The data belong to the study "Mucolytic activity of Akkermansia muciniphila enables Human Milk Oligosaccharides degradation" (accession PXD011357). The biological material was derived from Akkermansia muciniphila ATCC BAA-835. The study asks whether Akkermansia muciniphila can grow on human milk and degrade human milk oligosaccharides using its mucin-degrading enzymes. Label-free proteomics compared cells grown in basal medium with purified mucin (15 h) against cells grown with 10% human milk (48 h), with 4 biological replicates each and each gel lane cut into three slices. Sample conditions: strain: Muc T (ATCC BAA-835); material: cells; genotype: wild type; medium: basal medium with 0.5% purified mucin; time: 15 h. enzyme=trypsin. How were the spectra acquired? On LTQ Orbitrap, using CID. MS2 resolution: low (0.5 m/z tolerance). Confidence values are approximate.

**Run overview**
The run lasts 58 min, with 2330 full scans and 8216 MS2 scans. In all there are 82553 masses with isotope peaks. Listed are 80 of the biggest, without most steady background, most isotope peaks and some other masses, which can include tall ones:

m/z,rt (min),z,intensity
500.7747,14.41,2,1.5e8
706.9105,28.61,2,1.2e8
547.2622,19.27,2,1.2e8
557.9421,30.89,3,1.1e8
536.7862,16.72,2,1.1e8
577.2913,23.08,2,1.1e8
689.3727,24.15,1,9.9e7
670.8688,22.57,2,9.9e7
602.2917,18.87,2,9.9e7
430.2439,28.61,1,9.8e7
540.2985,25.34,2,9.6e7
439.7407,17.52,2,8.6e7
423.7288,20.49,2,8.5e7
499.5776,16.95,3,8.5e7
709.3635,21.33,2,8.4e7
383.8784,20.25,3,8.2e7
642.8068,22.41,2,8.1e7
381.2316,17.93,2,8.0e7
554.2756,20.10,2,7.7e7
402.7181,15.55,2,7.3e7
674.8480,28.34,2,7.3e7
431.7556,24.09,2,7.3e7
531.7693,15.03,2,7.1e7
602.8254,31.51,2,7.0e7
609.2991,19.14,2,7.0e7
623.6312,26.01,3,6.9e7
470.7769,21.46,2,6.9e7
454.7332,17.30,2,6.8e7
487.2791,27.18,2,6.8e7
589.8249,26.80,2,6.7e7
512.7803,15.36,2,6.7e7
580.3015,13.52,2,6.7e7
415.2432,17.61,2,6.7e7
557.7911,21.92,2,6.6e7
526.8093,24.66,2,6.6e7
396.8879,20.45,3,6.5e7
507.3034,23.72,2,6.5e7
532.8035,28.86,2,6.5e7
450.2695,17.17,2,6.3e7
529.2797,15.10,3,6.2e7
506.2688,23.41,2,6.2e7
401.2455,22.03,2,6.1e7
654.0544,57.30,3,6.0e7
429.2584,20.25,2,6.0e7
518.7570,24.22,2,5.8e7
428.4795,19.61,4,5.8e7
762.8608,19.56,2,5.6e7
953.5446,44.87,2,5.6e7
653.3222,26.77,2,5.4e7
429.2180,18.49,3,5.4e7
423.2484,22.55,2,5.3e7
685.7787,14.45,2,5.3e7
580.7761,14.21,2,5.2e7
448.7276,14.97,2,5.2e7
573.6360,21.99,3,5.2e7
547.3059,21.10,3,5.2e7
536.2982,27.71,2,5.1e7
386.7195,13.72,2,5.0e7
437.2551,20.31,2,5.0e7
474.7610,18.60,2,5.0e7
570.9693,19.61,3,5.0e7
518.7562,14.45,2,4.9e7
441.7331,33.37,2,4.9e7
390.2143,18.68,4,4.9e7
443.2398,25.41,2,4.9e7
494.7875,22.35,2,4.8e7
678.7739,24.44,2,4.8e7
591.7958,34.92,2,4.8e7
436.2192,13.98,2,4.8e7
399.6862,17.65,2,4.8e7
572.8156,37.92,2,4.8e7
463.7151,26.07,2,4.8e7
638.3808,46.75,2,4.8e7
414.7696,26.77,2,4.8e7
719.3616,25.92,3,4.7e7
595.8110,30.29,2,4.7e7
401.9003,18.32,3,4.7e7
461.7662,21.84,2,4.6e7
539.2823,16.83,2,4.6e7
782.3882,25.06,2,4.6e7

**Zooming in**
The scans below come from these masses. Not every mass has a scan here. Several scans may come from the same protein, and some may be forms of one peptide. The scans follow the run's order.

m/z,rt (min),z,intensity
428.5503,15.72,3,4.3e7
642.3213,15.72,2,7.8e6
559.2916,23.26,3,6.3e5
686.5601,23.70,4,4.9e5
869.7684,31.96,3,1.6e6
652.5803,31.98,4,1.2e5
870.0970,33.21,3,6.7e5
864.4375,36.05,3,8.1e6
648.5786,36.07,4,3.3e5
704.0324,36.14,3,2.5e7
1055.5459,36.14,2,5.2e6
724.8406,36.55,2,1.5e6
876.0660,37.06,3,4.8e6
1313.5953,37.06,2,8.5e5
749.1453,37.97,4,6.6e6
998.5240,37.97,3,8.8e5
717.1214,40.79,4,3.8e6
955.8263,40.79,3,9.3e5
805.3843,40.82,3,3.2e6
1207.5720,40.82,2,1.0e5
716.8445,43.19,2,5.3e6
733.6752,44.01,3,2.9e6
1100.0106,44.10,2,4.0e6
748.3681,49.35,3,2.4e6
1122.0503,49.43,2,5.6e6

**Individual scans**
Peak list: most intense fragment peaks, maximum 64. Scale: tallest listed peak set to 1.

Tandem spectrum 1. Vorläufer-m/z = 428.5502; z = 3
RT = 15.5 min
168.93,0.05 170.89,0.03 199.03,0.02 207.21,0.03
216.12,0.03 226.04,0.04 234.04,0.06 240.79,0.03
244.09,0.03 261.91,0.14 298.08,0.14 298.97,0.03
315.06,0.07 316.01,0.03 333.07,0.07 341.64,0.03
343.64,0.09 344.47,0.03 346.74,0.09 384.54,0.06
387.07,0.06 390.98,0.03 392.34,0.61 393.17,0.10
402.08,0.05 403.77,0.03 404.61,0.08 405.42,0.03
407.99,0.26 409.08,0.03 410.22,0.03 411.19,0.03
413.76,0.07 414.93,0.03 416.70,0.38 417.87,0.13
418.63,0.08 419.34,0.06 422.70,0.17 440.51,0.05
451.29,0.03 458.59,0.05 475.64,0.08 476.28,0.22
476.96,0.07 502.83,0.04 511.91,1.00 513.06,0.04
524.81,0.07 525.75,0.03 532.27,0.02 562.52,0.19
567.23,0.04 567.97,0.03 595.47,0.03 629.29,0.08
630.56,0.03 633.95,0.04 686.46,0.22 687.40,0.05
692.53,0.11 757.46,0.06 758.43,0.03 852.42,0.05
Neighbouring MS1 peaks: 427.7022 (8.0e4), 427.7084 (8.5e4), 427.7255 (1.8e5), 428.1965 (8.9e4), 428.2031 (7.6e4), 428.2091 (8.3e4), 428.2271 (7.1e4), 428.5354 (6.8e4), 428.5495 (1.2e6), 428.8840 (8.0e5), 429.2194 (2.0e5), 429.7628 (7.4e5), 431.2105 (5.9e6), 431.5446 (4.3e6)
Match: C(cam)TAVC(cam)PHAVIR 99%
Marked peaks: y3 at 387.07 | y5++ at 298.08 | y6 at 692.53 | y6++ at 346.74 | y7 at 852.42 | y8++ at 476.28 | y9++ at 511.91 | y10++ at 562.52 | b2 at 261.91 | b3 at 333.07 | b3-H2O at 315.06 | a2 at 234.04 | precursor-H2O+++ at 422.70

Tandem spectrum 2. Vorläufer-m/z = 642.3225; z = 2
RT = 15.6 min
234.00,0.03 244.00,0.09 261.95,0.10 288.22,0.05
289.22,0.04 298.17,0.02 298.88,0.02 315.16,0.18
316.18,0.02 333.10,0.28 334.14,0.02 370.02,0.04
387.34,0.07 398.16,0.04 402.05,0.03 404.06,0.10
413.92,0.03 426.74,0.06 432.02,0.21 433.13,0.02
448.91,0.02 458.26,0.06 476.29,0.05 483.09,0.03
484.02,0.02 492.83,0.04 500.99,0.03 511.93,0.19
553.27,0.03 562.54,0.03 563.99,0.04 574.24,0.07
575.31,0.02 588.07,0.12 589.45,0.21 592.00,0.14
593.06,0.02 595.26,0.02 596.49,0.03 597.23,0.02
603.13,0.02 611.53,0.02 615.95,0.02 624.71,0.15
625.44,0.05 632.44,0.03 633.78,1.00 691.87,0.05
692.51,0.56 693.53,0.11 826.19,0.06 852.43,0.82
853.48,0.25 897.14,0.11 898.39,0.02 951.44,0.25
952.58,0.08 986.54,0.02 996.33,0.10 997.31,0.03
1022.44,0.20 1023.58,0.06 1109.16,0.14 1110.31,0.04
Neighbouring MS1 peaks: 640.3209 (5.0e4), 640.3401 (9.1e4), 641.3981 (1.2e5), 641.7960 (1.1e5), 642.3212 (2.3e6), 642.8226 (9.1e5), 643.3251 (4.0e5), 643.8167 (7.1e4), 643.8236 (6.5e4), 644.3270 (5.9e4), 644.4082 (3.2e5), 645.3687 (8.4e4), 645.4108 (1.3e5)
Same neutral mass as scan 1, in a different charge state and at about the same time. Recurring here: that scan's b2, b3, y3, y5++, y6, y7, y8++ and y9++.
Match: C(cam)TAVC(cam)PHAVIR 99%
Marked peaks: y2 at 288.22 | y3 at 387.34 | y4 at 458.26 | y5 at 595.26 | y5++ at 298.17 | y6 at 692.51 | y7 at 852.43 | y7++ at 426.74 | y8 at 951.44 | y8++ at 476.29 | y9 at 1022.44 | y9++ at 511.93 | b2 at 261.95 | b3 at 333.10 | b4 at 432.02 | b5 at 592.00 | b7 at 826.19 | b8 at 897.14 | b9 at 996.33 | b2-H2O at 244.00 | b3-H2O at 315.16 | b5-H2O at 574.24 | a2 at 234.00 | a4 at 404.06 | b4 isotope at 433.13 | b5-H2O isotope at 575.31 | b5 isotope at 593.06 | y6 isotope at 693.53 | y7 isotope at 853.48 | y8 isotope at 952.58 | b9 isotope at 997.31 | y9 isotope at 1023.58

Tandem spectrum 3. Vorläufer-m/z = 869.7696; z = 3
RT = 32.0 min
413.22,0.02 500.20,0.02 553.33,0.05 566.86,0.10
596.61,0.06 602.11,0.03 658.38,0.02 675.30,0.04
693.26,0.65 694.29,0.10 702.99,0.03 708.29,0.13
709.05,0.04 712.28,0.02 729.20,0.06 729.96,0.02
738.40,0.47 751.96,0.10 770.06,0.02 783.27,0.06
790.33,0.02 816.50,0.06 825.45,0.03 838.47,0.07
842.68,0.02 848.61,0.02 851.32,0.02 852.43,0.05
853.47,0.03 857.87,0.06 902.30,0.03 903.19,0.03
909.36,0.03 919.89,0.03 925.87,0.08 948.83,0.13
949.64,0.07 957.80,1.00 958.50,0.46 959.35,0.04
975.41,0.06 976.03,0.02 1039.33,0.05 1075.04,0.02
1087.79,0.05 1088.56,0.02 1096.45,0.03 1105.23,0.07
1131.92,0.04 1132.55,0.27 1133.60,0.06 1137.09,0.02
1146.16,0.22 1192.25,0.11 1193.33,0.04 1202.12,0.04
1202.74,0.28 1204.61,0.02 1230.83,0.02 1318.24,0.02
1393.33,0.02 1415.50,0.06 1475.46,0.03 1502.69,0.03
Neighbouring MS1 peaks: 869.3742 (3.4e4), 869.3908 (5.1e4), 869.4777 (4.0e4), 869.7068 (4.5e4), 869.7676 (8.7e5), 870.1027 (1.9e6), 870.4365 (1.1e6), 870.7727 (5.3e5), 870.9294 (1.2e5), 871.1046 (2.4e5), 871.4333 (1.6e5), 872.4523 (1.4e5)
Match: TVNGHAIPPAM(ox)SPDAPDYVQNVLGK 99%
Marked peaks: y6 at 658.38 | y10 at 1132.55 | y10++ at 566.86 | y13 at 1415.50 | y13++ at 708.29 | y14 at 1502.69 | y14++ at 751.96 | y15++ at 825.45 | y17++ at 909.36 | y18++ at 957.80 | b7 at 693.26 | b8 at 790.33 | b11++ at 553.33 | b12 at 1192.25 | b12++ at 596.61 | b15 at 1475.46 | b15++ at 738.40 | b18++ at 925.87 | b19++ at 975.41 | b20++ at 1039.33 | b21++ at 1096.45 | b22++ at 1146.16 | b23++ at 1202.74 | y18-H2O++ at 948.83 | b7-H2O at 675.30 | b7 isotope at 694.29 | y10 isotope at 1133.60 | b12 isotope at 1193.33

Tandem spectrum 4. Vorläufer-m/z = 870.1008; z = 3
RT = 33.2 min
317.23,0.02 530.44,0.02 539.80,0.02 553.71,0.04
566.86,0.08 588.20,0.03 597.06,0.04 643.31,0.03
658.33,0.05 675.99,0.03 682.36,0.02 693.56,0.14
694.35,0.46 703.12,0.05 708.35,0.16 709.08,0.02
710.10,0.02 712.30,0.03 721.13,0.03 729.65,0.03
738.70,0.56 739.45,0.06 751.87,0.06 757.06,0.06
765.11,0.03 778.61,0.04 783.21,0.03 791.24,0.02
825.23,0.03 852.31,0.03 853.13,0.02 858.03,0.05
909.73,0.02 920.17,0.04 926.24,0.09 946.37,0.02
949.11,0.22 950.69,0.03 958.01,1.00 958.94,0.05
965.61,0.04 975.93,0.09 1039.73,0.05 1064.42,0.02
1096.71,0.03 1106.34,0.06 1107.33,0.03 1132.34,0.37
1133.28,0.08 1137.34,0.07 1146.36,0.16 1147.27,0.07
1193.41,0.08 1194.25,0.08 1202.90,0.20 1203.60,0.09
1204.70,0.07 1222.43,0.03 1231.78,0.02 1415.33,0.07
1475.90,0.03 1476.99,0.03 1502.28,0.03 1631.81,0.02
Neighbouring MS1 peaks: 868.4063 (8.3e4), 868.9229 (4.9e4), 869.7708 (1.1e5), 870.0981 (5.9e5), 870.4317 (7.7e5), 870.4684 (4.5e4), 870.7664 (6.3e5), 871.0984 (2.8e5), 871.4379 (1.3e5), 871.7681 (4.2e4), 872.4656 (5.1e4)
Relative to scan 3, this peptide measures about 0.99 Da heavier. The peaks in common include that scan's b23++, y6, y10, y10++, y13++, y14++, y15++ and y18++.
Match: TVN(deam)GHAIPPAM(ox)SPDAPDYVQNVLGK 90%
Marked peaks: y3 at 317.23 | y6 at 658.33 | y10 at 1132.34 | y10++ at 566.86 | y11 at 1203.60 | y13++ at 708.35 | y14++ at 751.87 | y15++ at 825.23 | y18++ at 958.01 | b8 at 791.24 | b11 at 1106.34 | b11++ at 553.71 | b12 at 1193.41 | b12++ at 597.06 | b14++ at 703.12 | b15++ at 738.70 | b18++ at 926.24 | b19++ at 975.93 | b22++ at 1146.36 | b23++ at 1202.90 | y18-H2O++ at 949.11 | b12-H2O++ at 588.20 | b23-H2O++ at 1194.25 | b7 or b14-H2O++ at 694.35 | b11 isotope at 1107.33 | y10 isotope at 1133.28

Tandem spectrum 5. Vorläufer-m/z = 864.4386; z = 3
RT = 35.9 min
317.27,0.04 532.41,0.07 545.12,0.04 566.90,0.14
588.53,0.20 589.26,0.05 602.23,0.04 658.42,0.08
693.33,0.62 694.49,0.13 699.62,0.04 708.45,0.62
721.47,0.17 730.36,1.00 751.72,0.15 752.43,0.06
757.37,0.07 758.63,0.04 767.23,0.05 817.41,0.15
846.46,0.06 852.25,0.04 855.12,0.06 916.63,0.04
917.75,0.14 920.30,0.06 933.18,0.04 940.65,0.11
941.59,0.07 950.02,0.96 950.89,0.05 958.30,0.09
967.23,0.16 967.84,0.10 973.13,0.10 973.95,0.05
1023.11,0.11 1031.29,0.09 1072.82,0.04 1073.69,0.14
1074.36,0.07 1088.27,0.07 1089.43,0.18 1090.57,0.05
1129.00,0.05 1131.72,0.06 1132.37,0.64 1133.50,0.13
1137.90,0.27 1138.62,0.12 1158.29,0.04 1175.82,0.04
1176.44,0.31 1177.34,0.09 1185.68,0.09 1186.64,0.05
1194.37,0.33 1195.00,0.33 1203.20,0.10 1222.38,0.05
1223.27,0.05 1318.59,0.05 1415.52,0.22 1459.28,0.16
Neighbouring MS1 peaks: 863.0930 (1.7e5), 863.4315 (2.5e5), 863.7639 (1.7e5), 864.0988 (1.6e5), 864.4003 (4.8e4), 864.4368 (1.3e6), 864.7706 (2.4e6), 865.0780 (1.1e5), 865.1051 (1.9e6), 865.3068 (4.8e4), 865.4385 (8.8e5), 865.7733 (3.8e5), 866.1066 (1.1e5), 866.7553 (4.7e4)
Relative to scan 3, the neutral mass is about 15.99 Da lighter. Shared peaks include scan 3's b7, y6, y10, y10++, y13, y13++ and y14++. Moved by the same mass, divided by the ion's charge: scan 3's b11++ to 545.12, b12 to 1176.44, b12++ to 588.53, b15++ to 730.36, b18++ to 917.75.
Match: TVNGHAIPPAMSPDAPDYVQNVLGK 99%
Marked peaks: y3 at 317.27 | y6 at 658.42 | y7 at 757.37 | y8 at 920.30 | y10 at 1132.37 | y10++ at 566.90 | y11++ at 602.23 | y12 at 1318.59 | y13 at 1415.52 | y13++ at 708.45 | y14++ at 751.72 | y15++ at 817.41 | y18++ at 950.02 | b7 at 693.33 | b10 at 958.30 | b11 at 1089.43 | b11++ at 545.12 | b12 at 1176.44 | b12++ at 588.53 | b15++ at 730.36 | b18++ at 917.75 | b19++ at 967.23 | b20++ at 1031.29 | b21++ at 1088.27 | b22++ at 1137.90 | b23++ at 1195.00 | b15-H2O++ at 721.47 | b22-H2O++ at 1129.00 | b23-H2O++ at 1185.68 | b7 isotope at 694.49 | b11 isotope at 1090.57 | y10 isotope at 1133.50 | b12 isotope at 1177.34

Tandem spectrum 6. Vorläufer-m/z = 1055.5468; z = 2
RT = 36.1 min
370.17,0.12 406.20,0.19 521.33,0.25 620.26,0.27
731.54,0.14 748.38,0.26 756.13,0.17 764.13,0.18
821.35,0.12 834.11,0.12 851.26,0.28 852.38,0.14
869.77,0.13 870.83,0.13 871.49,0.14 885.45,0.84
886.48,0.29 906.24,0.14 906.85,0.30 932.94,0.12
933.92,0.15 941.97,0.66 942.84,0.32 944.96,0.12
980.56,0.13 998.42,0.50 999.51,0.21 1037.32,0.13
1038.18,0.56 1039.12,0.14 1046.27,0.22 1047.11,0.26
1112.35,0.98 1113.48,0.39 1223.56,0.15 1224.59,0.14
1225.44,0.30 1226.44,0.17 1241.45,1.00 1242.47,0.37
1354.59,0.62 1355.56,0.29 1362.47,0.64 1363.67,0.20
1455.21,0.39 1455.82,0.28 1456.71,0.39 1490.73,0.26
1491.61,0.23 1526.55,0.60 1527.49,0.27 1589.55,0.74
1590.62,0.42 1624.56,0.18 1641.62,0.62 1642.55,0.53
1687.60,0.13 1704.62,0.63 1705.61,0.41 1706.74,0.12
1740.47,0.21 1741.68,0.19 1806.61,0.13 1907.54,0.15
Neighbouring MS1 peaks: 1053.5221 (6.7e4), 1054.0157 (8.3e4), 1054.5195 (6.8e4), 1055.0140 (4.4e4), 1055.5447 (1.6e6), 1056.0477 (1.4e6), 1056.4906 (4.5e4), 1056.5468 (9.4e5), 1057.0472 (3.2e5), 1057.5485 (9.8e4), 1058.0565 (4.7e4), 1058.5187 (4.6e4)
Match: NIAAVDATLENLHQVDTTGK 99%
Marked peaks: y4 at 406.20 | y6 at 620.26 | y7 at 748.38 | y8 at 885.45 | y10 at 1112.35 | y11 at 1241.45 | y12 at 1354.59 | y14 at 1526.55 | y15 at 1641.62 | y15++ at 821.35 | y16++ at 870.83 | y17++ at 906.85 | y18++ at 941.97 | b4 at 370.17 | b8 at 756.13 | b12 at 1225.44 | b13 at 1362.47 | b15 at 1589.55 | b16 at 1704.62 | y15-NH3 at 1624.56 | y18-H2O++ at 932.94 | b9-H2O at 851.26 | b16-NH3 at 1687.60 | y9 or b10 at 998.42 | precursor-H2O++ at 1046.27 | b9-H2O isotope at 852.38 | y8 isotope at 886.48 | y10 isotope at 1113.48 | b12 isotope at 1226.44 | y11 isotope at 1242.47 | y12 isotope at 1355.56 | b13 isotope at 1363.67 | y14 isotope at 1527.49 | b15 isotope at 1590.62 | y15 isotope at 1642.55 | b16 isotope at 1705.61

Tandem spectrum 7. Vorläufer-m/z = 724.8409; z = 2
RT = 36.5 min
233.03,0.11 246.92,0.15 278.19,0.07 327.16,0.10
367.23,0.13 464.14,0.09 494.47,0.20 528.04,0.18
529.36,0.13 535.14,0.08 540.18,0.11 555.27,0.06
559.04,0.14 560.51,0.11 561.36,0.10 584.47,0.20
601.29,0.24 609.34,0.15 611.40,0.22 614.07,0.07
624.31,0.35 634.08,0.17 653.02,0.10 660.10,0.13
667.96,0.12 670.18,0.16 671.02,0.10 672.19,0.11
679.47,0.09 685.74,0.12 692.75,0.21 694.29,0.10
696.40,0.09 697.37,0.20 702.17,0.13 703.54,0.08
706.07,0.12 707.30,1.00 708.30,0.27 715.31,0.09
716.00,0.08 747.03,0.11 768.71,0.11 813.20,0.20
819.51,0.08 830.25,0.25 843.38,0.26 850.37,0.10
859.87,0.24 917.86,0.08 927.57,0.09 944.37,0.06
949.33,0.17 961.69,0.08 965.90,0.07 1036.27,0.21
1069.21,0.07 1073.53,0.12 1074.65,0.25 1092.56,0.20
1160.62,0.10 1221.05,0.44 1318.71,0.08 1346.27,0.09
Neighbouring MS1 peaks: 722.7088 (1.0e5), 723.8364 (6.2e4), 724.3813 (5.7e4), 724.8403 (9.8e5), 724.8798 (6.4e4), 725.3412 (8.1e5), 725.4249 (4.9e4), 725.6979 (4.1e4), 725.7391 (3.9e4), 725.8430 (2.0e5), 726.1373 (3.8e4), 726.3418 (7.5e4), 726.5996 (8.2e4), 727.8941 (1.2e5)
Match: INM(ox)IMQTC(cam)FFK 98%
Marked peaks: y4 at 601.29 | y5 at 702.17 | y8 at 1074.65 | y9++ at 611.40 | y7-NH3 at 944.37 | y10-NH3 at 1318.71 | y6 or b7-H2O at 830.25 | precursor-H2O++ at 716.00

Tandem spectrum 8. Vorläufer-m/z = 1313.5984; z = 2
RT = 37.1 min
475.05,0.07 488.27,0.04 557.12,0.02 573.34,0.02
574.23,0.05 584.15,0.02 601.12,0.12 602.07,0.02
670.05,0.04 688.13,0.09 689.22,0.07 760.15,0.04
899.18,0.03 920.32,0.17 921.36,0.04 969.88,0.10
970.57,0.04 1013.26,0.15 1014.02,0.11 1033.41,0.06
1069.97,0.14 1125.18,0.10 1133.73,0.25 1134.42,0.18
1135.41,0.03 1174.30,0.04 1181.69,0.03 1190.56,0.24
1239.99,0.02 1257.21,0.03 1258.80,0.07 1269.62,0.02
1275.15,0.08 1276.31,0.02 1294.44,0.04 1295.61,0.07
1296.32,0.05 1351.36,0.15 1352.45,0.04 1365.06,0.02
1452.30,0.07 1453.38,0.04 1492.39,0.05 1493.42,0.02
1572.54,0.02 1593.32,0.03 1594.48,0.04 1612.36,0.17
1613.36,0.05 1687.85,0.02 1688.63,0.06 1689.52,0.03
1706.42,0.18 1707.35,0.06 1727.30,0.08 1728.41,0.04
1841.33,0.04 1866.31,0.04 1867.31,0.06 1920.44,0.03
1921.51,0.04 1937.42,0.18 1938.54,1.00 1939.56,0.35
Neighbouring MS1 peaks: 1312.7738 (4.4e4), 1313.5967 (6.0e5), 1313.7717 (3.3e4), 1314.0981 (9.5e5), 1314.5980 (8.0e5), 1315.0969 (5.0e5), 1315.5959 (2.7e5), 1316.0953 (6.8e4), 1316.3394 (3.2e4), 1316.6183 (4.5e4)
Match: FVIQISPNDC(cam)TGC(cam)TLC(cam)ADVC(cam)PAK 99%
Marked peaks: y4 at 475.05 | y5 at 574.23 | y7 at 760.15 | y8 at 920.32 | y9 at 1033.41 | y10 at 1134.42 | y11 at 1294.44 | y12 at 1351.36 | y13 at 1452.30 | y14 at 1612.36 | y15 at 1727.30 | y16 at 1841.33 | y17 at 1938.54 | y17++ at 969.88 | y18++ at 1013.26 | y19++ at 1069.97 | y20++ at 1133.73 | y21++ at 1190.56 | b4 at 488.27 | b5 at 601.12 | b6 at 688.13 | b8 at 899.18 | b10 at 1174.30 | b13 at 1492.39 | b14 at 1593.32 | b15 at 1706.42 | b17 at 1937.42 | y5-NH3 at 557.12 | y14-H2O at 1594.48 | b5-NH3 at 584.15 | b6-H2O at 670.05 | b11-H2O at 1257.21 | b15-H2O at 1688.63 | y20-H2O++ or y20-NH3++ at 1125.18 | b5 isotope at 602.07 | y10 isotope at 1135.41 | y12 isotope at 1352.45 | y13 isotope at 1453.38 | b13 isotope at 1493.42 | y14 isotope at 1613.36 | b15 isotope at 1707.35 | y15 isotope at 1728.41 | y17 isotope at 1939.56

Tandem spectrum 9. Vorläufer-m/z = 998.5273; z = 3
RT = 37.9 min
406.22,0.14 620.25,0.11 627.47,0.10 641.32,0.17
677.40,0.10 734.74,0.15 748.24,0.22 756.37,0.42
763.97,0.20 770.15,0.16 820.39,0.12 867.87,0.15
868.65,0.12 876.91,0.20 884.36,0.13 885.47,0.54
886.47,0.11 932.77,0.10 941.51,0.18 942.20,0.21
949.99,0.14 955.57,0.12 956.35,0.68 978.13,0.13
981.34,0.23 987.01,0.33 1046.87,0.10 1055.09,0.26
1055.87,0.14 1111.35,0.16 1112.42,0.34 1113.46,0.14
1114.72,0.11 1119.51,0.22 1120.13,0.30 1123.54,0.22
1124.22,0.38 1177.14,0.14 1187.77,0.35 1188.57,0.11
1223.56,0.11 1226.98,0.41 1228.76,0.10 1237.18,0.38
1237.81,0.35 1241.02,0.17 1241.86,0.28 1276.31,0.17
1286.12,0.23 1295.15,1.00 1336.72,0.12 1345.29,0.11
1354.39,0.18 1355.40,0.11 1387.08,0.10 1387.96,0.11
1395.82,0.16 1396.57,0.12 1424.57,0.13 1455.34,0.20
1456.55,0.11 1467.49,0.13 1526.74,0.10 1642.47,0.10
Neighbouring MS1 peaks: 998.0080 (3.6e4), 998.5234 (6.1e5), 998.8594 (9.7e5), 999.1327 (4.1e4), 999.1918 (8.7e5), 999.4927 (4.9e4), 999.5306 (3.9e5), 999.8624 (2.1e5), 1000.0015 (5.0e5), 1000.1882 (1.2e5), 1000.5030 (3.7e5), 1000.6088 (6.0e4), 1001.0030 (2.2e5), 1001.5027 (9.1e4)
Relative to scan 6, this peptide measures about 883.48 Da heavier. Shared peaks include scan 6's y4, y6, y7, y8, y10, y12, y14 and y18++.
Match: KGQEVVDKNIAAVDATLENLHQVDTTGK 99%
Marked peaks: y4 at 406.22 | y6 at 620.25 | y7 at 748.24 | y8 at 885.47 | y10 at 1112.42 | y12 at 1354.39 | y14 at 1526.74 | y14++ at 763.97 | y18++ at 942.20 | y21++ at 1119.51 | y22++ at 1177.14 | y23++ at 1226.98 | y24++ at 1276.31 | b6 at 641.32 | b7 at 756.37 | b8 at 884.36 | b10 at 1111.35 | b12++ at 627.47 | b14 at 1467.49 | b14++ at 734.74 | b15++ at 770.15 | b16++ at 820.39 | b17++ at 876.91 | b18++ at 941.51 | b20++ at 1055.09 | b21++ at 1123.54 | b22++ at 1187.77 | b23++ at 1237.18 | b24++ at 1295.15 | b25++ at 1345.29 | y11-H2O at 1223.56 | b17-H2O++ at 867.87 | b27+++ or y27-H2O+++ at 949.99 | b9-NH3 or y9-NH3 at 981.34 | b26++ or y26-H2O++ at 1395.82 | y8 isotope at 886.47 | y10 isotope at 1113.46 | y12 isotope at 1355.40

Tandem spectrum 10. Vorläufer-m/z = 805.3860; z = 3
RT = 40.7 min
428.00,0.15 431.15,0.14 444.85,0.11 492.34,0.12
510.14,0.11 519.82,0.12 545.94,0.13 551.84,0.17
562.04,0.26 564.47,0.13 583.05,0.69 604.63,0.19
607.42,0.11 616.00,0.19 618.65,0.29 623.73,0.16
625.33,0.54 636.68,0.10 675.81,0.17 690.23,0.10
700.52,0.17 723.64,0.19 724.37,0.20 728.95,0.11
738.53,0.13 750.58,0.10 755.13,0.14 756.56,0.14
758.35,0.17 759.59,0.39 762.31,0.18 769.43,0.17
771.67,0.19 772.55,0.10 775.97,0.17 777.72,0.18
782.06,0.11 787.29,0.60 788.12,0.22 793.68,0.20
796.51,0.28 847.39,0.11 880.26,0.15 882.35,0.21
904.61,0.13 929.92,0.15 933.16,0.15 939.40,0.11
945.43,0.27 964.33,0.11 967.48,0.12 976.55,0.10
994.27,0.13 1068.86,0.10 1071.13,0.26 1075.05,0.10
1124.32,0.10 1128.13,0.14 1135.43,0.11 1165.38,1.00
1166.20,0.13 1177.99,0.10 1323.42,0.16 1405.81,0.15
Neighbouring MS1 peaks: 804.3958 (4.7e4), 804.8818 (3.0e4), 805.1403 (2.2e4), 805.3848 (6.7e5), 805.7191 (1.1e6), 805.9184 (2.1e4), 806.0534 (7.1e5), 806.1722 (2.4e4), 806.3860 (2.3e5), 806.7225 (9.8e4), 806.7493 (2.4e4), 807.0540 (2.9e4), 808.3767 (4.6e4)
Match: SKFFSPDALANAPEGFEC(cam)LDAK 90%
Marked peaks: y7 at 882.35 | y8 at 939.40 | y10 at 1165.38 | y10++ at 583.05 | y11++ at 618.65 | y12++ at 675.81 | b4 at 510.14 | b8 at 880.26 | b12++ at 625.33 | b14++ at 738.53 | b4-H2O at 492.34 | y10 isotope at 1166.20

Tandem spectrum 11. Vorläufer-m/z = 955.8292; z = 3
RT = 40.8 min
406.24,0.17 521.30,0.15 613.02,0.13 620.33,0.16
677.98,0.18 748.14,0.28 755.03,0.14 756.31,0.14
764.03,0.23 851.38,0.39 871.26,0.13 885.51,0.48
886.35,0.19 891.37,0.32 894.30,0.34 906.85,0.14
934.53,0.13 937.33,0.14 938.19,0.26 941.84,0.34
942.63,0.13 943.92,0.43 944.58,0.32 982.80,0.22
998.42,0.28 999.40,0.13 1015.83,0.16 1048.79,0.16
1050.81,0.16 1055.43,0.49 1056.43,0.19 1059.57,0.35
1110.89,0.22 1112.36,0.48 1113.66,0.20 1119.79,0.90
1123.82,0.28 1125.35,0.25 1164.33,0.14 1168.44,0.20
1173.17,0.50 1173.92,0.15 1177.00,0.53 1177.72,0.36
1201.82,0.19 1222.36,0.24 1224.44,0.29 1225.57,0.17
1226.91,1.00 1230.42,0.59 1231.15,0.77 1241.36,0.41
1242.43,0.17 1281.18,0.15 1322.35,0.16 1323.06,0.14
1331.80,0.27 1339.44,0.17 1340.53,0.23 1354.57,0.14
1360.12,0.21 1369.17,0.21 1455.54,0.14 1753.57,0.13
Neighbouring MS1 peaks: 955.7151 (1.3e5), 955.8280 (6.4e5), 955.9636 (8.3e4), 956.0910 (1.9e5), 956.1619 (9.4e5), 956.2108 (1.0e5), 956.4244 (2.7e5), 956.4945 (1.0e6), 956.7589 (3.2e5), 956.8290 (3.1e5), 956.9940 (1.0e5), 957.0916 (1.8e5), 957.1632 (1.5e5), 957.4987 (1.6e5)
Relative to scan 9, this peptide measures about 128.09 Da lighter. The peaks in common include scan 9's y8, y10, y12, y14++, y18++, y21++, y22++ and y23++. Moved by the same mass, divided by the ion's charge: scan 9's b14 to 1339.44 (b13 here), b21++ to 1059.57 (b20++ here), b22++ to 1123.82 (b21++ here), b23++ to 1173.17 (b22++ here), b25++ to 1281.18 (b24++ here).
Match: GQEVVDKNIAAVDATLENLHQVDTTGK 99%
Marked peaks: y4 at 406.24 | y5 at 521.30 | y6 at 620.33 | y7 at 748.14 | y8 at 885.51 | y10 at 1112.36 | y11 at 1241.36 | y12 at 1354.57 | y12++ at 677.98 | y13 at 1455.54 | y14++ at 764.03 | y16++ at 871.26 | y18++ at 941.84 | y20++ at 1055.43 | y21++ at 1119.79 | y22++ at 1177.00 | y23++ at 1226.91 | y24+++ at 851.38 | y25++ at 1340.53 | y25+++ at 894.30 | b11 at 1125.35 | b12 at 1224.44 | b12++ at 613.02 | b13 at 1339.44 | b17 at 1753.57 | b18++ at 934.53 | b20++ at 1059.57 | b21++ at 1123.82 | b22++ at 1173.17 | b23++ at 1230.42 | b24++ at 1281.18 | b26++ at 1360.12 | b15++ or b7 at 756.31 | y17++ or b26+++ at 906.85 | y9 or y19++ at 998.42 | b25++ or y25-H2O++ at 1331.80 | y8 isotope at 886.35 | b12 isotope at 1225.57 | y11 isotope at 1242.43

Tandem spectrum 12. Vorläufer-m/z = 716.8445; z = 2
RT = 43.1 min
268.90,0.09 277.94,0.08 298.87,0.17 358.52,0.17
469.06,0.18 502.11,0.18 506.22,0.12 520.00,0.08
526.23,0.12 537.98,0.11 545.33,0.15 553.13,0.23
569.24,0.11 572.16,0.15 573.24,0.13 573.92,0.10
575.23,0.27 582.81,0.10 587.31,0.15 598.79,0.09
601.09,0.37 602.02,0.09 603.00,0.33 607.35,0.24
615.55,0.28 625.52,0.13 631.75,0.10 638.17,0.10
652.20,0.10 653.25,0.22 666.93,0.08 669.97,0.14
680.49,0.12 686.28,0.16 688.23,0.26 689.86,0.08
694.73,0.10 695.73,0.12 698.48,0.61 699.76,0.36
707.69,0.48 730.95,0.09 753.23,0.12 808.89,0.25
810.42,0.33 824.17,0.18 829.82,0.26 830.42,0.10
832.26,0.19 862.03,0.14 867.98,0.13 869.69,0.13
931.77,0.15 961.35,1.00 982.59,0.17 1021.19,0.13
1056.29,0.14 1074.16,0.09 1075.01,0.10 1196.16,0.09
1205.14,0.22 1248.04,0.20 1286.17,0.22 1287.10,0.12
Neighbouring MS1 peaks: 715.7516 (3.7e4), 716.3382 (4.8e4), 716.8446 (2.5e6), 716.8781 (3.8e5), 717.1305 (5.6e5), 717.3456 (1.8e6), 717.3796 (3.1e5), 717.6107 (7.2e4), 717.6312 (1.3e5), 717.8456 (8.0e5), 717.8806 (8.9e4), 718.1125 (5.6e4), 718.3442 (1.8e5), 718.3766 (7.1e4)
Match: INMIMQTC(cam)FFK 99%
Marked peaks: y4 at 601.09 | y6 at 830.42 | y7 at 961.35 | y8 at 1074.16 | b5 at 603.00 | b7 at 832.26 | y8-H2O at 1056.29 | precursor-H2O++ at 707.69 | y4 isotope at 602.02

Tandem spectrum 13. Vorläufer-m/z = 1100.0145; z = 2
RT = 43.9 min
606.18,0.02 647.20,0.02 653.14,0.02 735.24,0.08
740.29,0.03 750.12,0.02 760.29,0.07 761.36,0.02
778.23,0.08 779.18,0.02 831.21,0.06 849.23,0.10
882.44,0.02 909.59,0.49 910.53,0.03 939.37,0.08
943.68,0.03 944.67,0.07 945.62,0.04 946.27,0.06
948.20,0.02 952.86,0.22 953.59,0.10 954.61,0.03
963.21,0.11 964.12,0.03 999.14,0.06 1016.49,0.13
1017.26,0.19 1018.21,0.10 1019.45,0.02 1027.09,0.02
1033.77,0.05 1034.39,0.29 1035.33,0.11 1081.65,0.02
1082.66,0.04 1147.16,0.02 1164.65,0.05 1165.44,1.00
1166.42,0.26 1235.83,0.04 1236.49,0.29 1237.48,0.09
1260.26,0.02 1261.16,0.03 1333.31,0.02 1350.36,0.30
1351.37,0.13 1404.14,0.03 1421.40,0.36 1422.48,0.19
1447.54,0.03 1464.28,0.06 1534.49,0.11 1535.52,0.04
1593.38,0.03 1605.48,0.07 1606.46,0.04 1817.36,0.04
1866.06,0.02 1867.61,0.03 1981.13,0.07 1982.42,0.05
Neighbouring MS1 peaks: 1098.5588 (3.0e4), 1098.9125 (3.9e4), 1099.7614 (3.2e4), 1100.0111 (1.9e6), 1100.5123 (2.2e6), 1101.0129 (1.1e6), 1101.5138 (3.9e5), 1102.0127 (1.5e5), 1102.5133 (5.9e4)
Relative to scan 10, the neutral mass is about 215.12 Da lighter. Shared peaks include scan 10's y7, y8 and y10.
Match: FFSPDALANAPEGFEC(cam)LDAK 99%
Marked peaks: y5 at 606.18 | y6 at 735.24 | y7 at 882.44 | y8 at 939.37 | y10 at 1165.44 | y11 at 1236.49 | y12 at 1350.36 | y13 at 1421.40 | y14 at 1534.49 | y15 at 1605.48 | y17++ at 909.59 | y18++ at 952.86 | b7 at 778.23 | b8 at 849.23 | b9 at 963.21 | b10 at 1034.39 | b12 at 1260.26 | b15 at 1593.38 | b6-H2O at 647.20 | b7-H2O at 760.29 | b8-H2O at 831.21 | b9-NH3 at 946.27 | b10-H2O at 1016.49 | b10-NH3 at 1017.26 | b14-NH3 at 1447.54 | a7 at 750.12 | b7-H2O isotope at 761.36 | b7 isotope at 779.18 | b9 isotope at 964.12 | b10-NH3 isotope at 1018.21 | b10 isotope at 1035.33 | y10 isotope at 1166.42 | y11 isotope at 1237.48 | y12 isotope at 1351.37 | y13 isotope at 1422.48 | y14 isotope at 1535.52 | y15 isotope at 1606.46

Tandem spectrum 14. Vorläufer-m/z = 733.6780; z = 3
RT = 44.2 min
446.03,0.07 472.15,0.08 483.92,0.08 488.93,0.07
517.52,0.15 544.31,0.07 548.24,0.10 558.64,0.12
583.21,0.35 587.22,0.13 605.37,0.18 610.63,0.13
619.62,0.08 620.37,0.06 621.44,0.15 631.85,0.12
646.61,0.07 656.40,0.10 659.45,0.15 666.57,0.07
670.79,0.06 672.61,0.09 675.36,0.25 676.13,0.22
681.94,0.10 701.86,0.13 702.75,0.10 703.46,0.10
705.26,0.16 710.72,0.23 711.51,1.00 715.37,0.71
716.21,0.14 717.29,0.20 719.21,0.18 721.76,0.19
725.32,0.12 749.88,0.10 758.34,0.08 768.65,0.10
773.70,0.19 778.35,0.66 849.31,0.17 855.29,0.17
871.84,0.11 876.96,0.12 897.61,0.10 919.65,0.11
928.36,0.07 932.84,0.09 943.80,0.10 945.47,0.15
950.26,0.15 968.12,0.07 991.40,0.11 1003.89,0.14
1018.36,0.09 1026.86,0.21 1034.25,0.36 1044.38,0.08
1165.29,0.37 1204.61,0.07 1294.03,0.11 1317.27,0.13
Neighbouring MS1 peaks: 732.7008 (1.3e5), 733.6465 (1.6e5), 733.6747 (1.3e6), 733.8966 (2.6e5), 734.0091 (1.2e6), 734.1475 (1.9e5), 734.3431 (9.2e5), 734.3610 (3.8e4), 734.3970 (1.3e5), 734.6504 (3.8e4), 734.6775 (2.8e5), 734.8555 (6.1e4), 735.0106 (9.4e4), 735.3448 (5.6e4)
The same neutral mass as scan 13, at another charge and at about the same time. The peaks in common include scan 13's b7, b8, b10 and y10.
Match: FFSPDALANAPEGFEC(cam)LDAK 90%
Marked peaks: y4 at 446.03 | y10 at 1165.29 | y10++ at 583.21 | y13++ at 711.51 | b7 at 778.35 | b8 at 849.31 | b10 at 1034.25 | b10++ at 517.52 | b13++ at 659.45 | b18++ at 991.40 | y12-H2O++ at 666.57 | b19++ or y19++ at 1026.86

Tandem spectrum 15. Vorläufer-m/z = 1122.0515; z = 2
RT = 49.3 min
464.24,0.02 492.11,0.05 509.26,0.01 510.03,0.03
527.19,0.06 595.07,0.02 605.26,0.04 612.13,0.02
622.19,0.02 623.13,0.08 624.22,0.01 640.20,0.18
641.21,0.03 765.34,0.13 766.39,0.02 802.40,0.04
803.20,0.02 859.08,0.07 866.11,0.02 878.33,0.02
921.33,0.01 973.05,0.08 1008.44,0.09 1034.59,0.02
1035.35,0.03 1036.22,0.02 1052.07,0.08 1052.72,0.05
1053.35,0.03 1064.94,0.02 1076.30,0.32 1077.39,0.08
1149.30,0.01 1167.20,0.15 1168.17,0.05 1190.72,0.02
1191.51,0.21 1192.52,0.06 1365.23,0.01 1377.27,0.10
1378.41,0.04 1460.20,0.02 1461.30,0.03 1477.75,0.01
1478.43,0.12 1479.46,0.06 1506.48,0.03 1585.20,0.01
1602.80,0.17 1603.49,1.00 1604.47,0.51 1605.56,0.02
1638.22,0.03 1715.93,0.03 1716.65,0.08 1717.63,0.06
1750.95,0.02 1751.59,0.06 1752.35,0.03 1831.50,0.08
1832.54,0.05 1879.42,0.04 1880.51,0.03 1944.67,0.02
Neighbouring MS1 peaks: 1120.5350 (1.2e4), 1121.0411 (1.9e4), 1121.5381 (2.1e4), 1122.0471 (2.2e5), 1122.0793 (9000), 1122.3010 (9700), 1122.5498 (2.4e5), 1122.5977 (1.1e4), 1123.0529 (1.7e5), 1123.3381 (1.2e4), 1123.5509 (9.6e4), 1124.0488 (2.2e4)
Match: NLALDLPEWDPTLC(cam)IQC(cam)GK 99%
Marked peaks: y4 at 492.11 | y5 at 605.26 | y6 at 765.34 | y7 at 878.33 | y9 at 1076.30 | y10 at 1191.51 | y11 at 1377.27 | y12 at 1506.48 | y13 at 1603.49 | y13++ at 802.40 | y14 at 1716.65 | y15 at 1831.50 | y16 at 1944.67 | y16++ at 973.05 | y17++ at 1008.44 | y18++ at 1064.94 | b5 at 527.19 | b6 at 640.20 | b9 at 1052.07 | b10 at 1167.20 | b13 at 1478.43 | b15 at 1751.59 | b5-NH3 at 510.03 | b6-H2O at 622.19 | b6-NH3 at 623.13 | b9-NH3 at 1035.35 | b10-H2O at 1149.30 | b6-NH3 isotope at 624.22 | b6 isotope at 641.21 | y6 isotope at 766.39 | b9-NH3 isotope at 1036.22 | y9 isotope at 1077.39 | b10 isotope at 1168.17 | y10 isotope at 1192.52 | y11 isotope at 1378.41 | b13 isotope at 1479.46 | y13 isotope at 1604.47 | y14 isotope at 1717.63 | y15 isotope at 1832.54

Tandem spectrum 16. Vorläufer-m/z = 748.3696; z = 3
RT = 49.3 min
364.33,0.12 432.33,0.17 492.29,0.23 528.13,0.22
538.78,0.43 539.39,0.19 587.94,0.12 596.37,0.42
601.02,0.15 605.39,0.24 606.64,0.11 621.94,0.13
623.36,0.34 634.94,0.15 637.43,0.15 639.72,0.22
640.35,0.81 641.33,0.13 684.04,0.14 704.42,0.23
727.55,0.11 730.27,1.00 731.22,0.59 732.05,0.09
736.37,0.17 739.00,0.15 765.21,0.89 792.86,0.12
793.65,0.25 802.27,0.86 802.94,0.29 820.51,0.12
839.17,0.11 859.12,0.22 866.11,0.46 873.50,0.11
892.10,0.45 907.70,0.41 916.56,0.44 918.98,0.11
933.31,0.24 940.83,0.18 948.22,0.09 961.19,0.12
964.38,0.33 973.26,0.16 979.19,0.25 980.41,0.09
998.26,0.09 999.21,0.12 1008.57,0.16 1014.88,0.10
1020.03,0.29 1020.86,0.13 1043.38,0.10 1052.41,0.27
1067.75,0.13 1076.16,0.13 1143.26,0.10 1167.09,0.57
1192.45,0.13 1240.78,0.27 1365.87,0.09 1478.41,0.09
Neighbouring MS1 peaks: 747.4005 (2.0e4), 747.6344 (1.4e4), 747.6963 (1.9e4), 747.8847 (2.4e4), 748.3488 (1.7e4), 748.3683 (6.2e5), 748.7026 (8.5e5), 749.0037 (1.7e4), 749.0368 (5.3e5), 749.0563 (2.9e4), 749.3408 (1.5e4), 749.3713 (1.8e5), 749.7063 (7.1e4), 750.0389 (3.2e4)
The same neutral mass as scan 15, at another charge and at about the same time. Shared peaks include that scan's b6, b9, y4, y5, y6, y13++, y16++ and y17++.
Match: NLALDLPEWDPTLC(cam)IQC(cam)GK 99%
Marked peaks: y4 at 492.29 | y5 at 605.39 | y6 at 765.21 | y8 at 979.19 | y9++ at 538.78 | y10++ at 596.37 | y13++ at 802.27 | y14++ at 859.12 | y15++ at 916.56 | y16++ at 973.26 | y17++ at 1008.57 | b6 at 640.35 | b8 at 866.11 | b9 at 1052.41 | b16++ at 940.83 | b6 isotope at 641.33

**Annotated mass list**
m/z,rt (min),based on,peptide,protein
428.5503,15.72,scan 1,C(cam)TAVC(cam)PHAVIR,Pyruvate flavodoxin/ferredoxin oxidoreductase domain protein (B2UQ98)
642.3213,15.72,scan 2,C(cam)TAVC(cam)PHAVIR,Pyruvate flavodoxin/ferredoxin oxidoreductase domain protein (B2UQ98)
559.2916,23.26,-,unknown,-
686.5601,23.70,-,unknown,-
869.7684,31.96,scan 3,TVNGHAIPPAM(ox)SPDAPDYVQNVLGK,Pyruvate flavodoxin/ferredoxin oxidoreductase domain protein (B2UQ98)
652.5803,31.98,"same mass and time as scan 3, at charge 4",TVNGHAIPPAM(ox)SPDAPDYVQNVLGK,Pyruvate flavodoxin/ferredoxin oxidoreductase domain protein (B2UQ98)
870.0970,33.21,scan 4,TVN(deam)GHAIPPAM(ox)SPDAPDYVQNVLGK,Pyruvate flavodoxin/ferredoxin oxidoreductase domain protein (B2UQ98)
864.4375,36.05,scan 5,TVNGHAIPPAMSPDAPDYVQNVLGK,Pyruvate flavodoxin/ferredoxin oxidoreductase domain protein (B2UQ98)
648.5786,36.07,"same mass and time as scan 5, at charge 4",TVNGHAIPPAMSPDAPDYVQNVLGK,Pyruvate flavodoxin/ferredoxin oxidoreductase domain protein (B2UQ98)
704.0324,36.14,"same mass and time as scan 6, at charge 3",NIAAVDATLENLHQVDTTGK,Pyruvate flavodoxin/ferredoxin oxidoreductase domain protein (B2UQ98)
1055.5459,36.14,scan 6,NIAAVDATLENLHQVDTTGK,Pyruvate flavodoxin/ferredoxin oxidoreductase domain protein (B2UQ98)
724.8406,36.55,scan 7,INM(ox)IMQTC(cam)FFK,Pyruvate flavodoxin/ferredoxin oxidoreductase domain protein (B2UQ98)
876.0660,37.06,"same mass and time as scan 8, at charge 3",FVIQISPNDC(cam)TGC(cam)TLC(cam)ADVC(cam)PAK,Pyruvate flavodoxin/ferredoxin oxidoreductase domain protein (B2UQ98)
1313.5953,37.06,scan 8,FVIQISPNDC(cam)TGC(cam)TLC(cam)ADVC(cam)PAK,Pyruvate flavodoxin/ferredoxin oxidoreductase domain protein (B2UQ98)
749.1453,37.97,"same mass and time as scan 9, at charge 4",KGQEVVDKNIAAVDATLENLHQVDTTGK,Pyruvate flavodoxin/ferredoxin oxidoreductase domain protein (B2UQ98)
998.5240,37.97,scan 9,KGQEVVDKNIAAVDATLENLHQVDTTGK,Pyruvate flavodoxin/ferredoxin oxidoreductase domain protein (B2UQ98)
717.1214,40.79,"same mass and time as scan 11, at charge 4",GQEVVDKNIAAVDATLENLHQVDTTGK,Pyruvate flavodoxin/ferredoxin oxidoreductase domain protein (B2UQ98)
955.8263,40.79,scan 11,GQEVVDKNIAAVDATLENLHQVDTTGK,Pyruvate flavodoxin/ferredoxin oxidoreductase domain protein (B2UQ98)
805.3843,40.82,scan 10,SKFFSPDALANAPEGFEC(cam)LDAK,Pyruvate flavodoxin/ferredoxin oxidoreductase domain protein (B2UQ98)
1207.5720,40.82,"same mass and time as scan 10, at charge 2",SKFFSPDALANAPEGFEC(cam)LDAK,Pyruvate flavodoxin/ferredoxin oxidoreductase domain protein (B2UQ98)
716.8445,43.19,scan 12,INMIMQTC(cam)FFK,Pyruvate flavodoxin/ferredoxin oxidoreductase domain protein (B2UQ98)
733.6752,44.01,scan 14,FFSPDALANAPEGFEC(cam)LDAK,Pyruvate flavodoxin/ferredoxin oxidoreductase domain protein (B2UQ98)
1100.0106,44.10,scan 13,FFSPDALANAPEGFEC(cam)LDAK,Pyruvate flavodoxin/ferredoxin oxidoreductase domain protein (B2UQ98)
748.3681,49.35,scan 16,NLALDLPEWDPTLC(cam)IQC(cam)GK,Pyruvate flavodoxin/ferredoxin oxidoreductase domain protein (B2UQ98)
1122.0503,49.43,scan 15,NLALDLPEWDPTLC(cam)IQC(cam)GK,Pyruvate flavodoxin/ferredoxin oxidoreductase domain protein (B2UQ98)

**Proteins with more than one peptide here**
- Scans 1, 2, 3, 4, 5, 6, 7, 8, 9, 10, 11, 12, 13, 14, 15 and 16: 10 peptides of Pyruvate flavodoxin/ferredoxin oxidoreductase domain protein (Amuc_0799, B2UQ98). These scans cover residues 571-581, 606-658, 689-740 and 749-771 of its 1192 residues.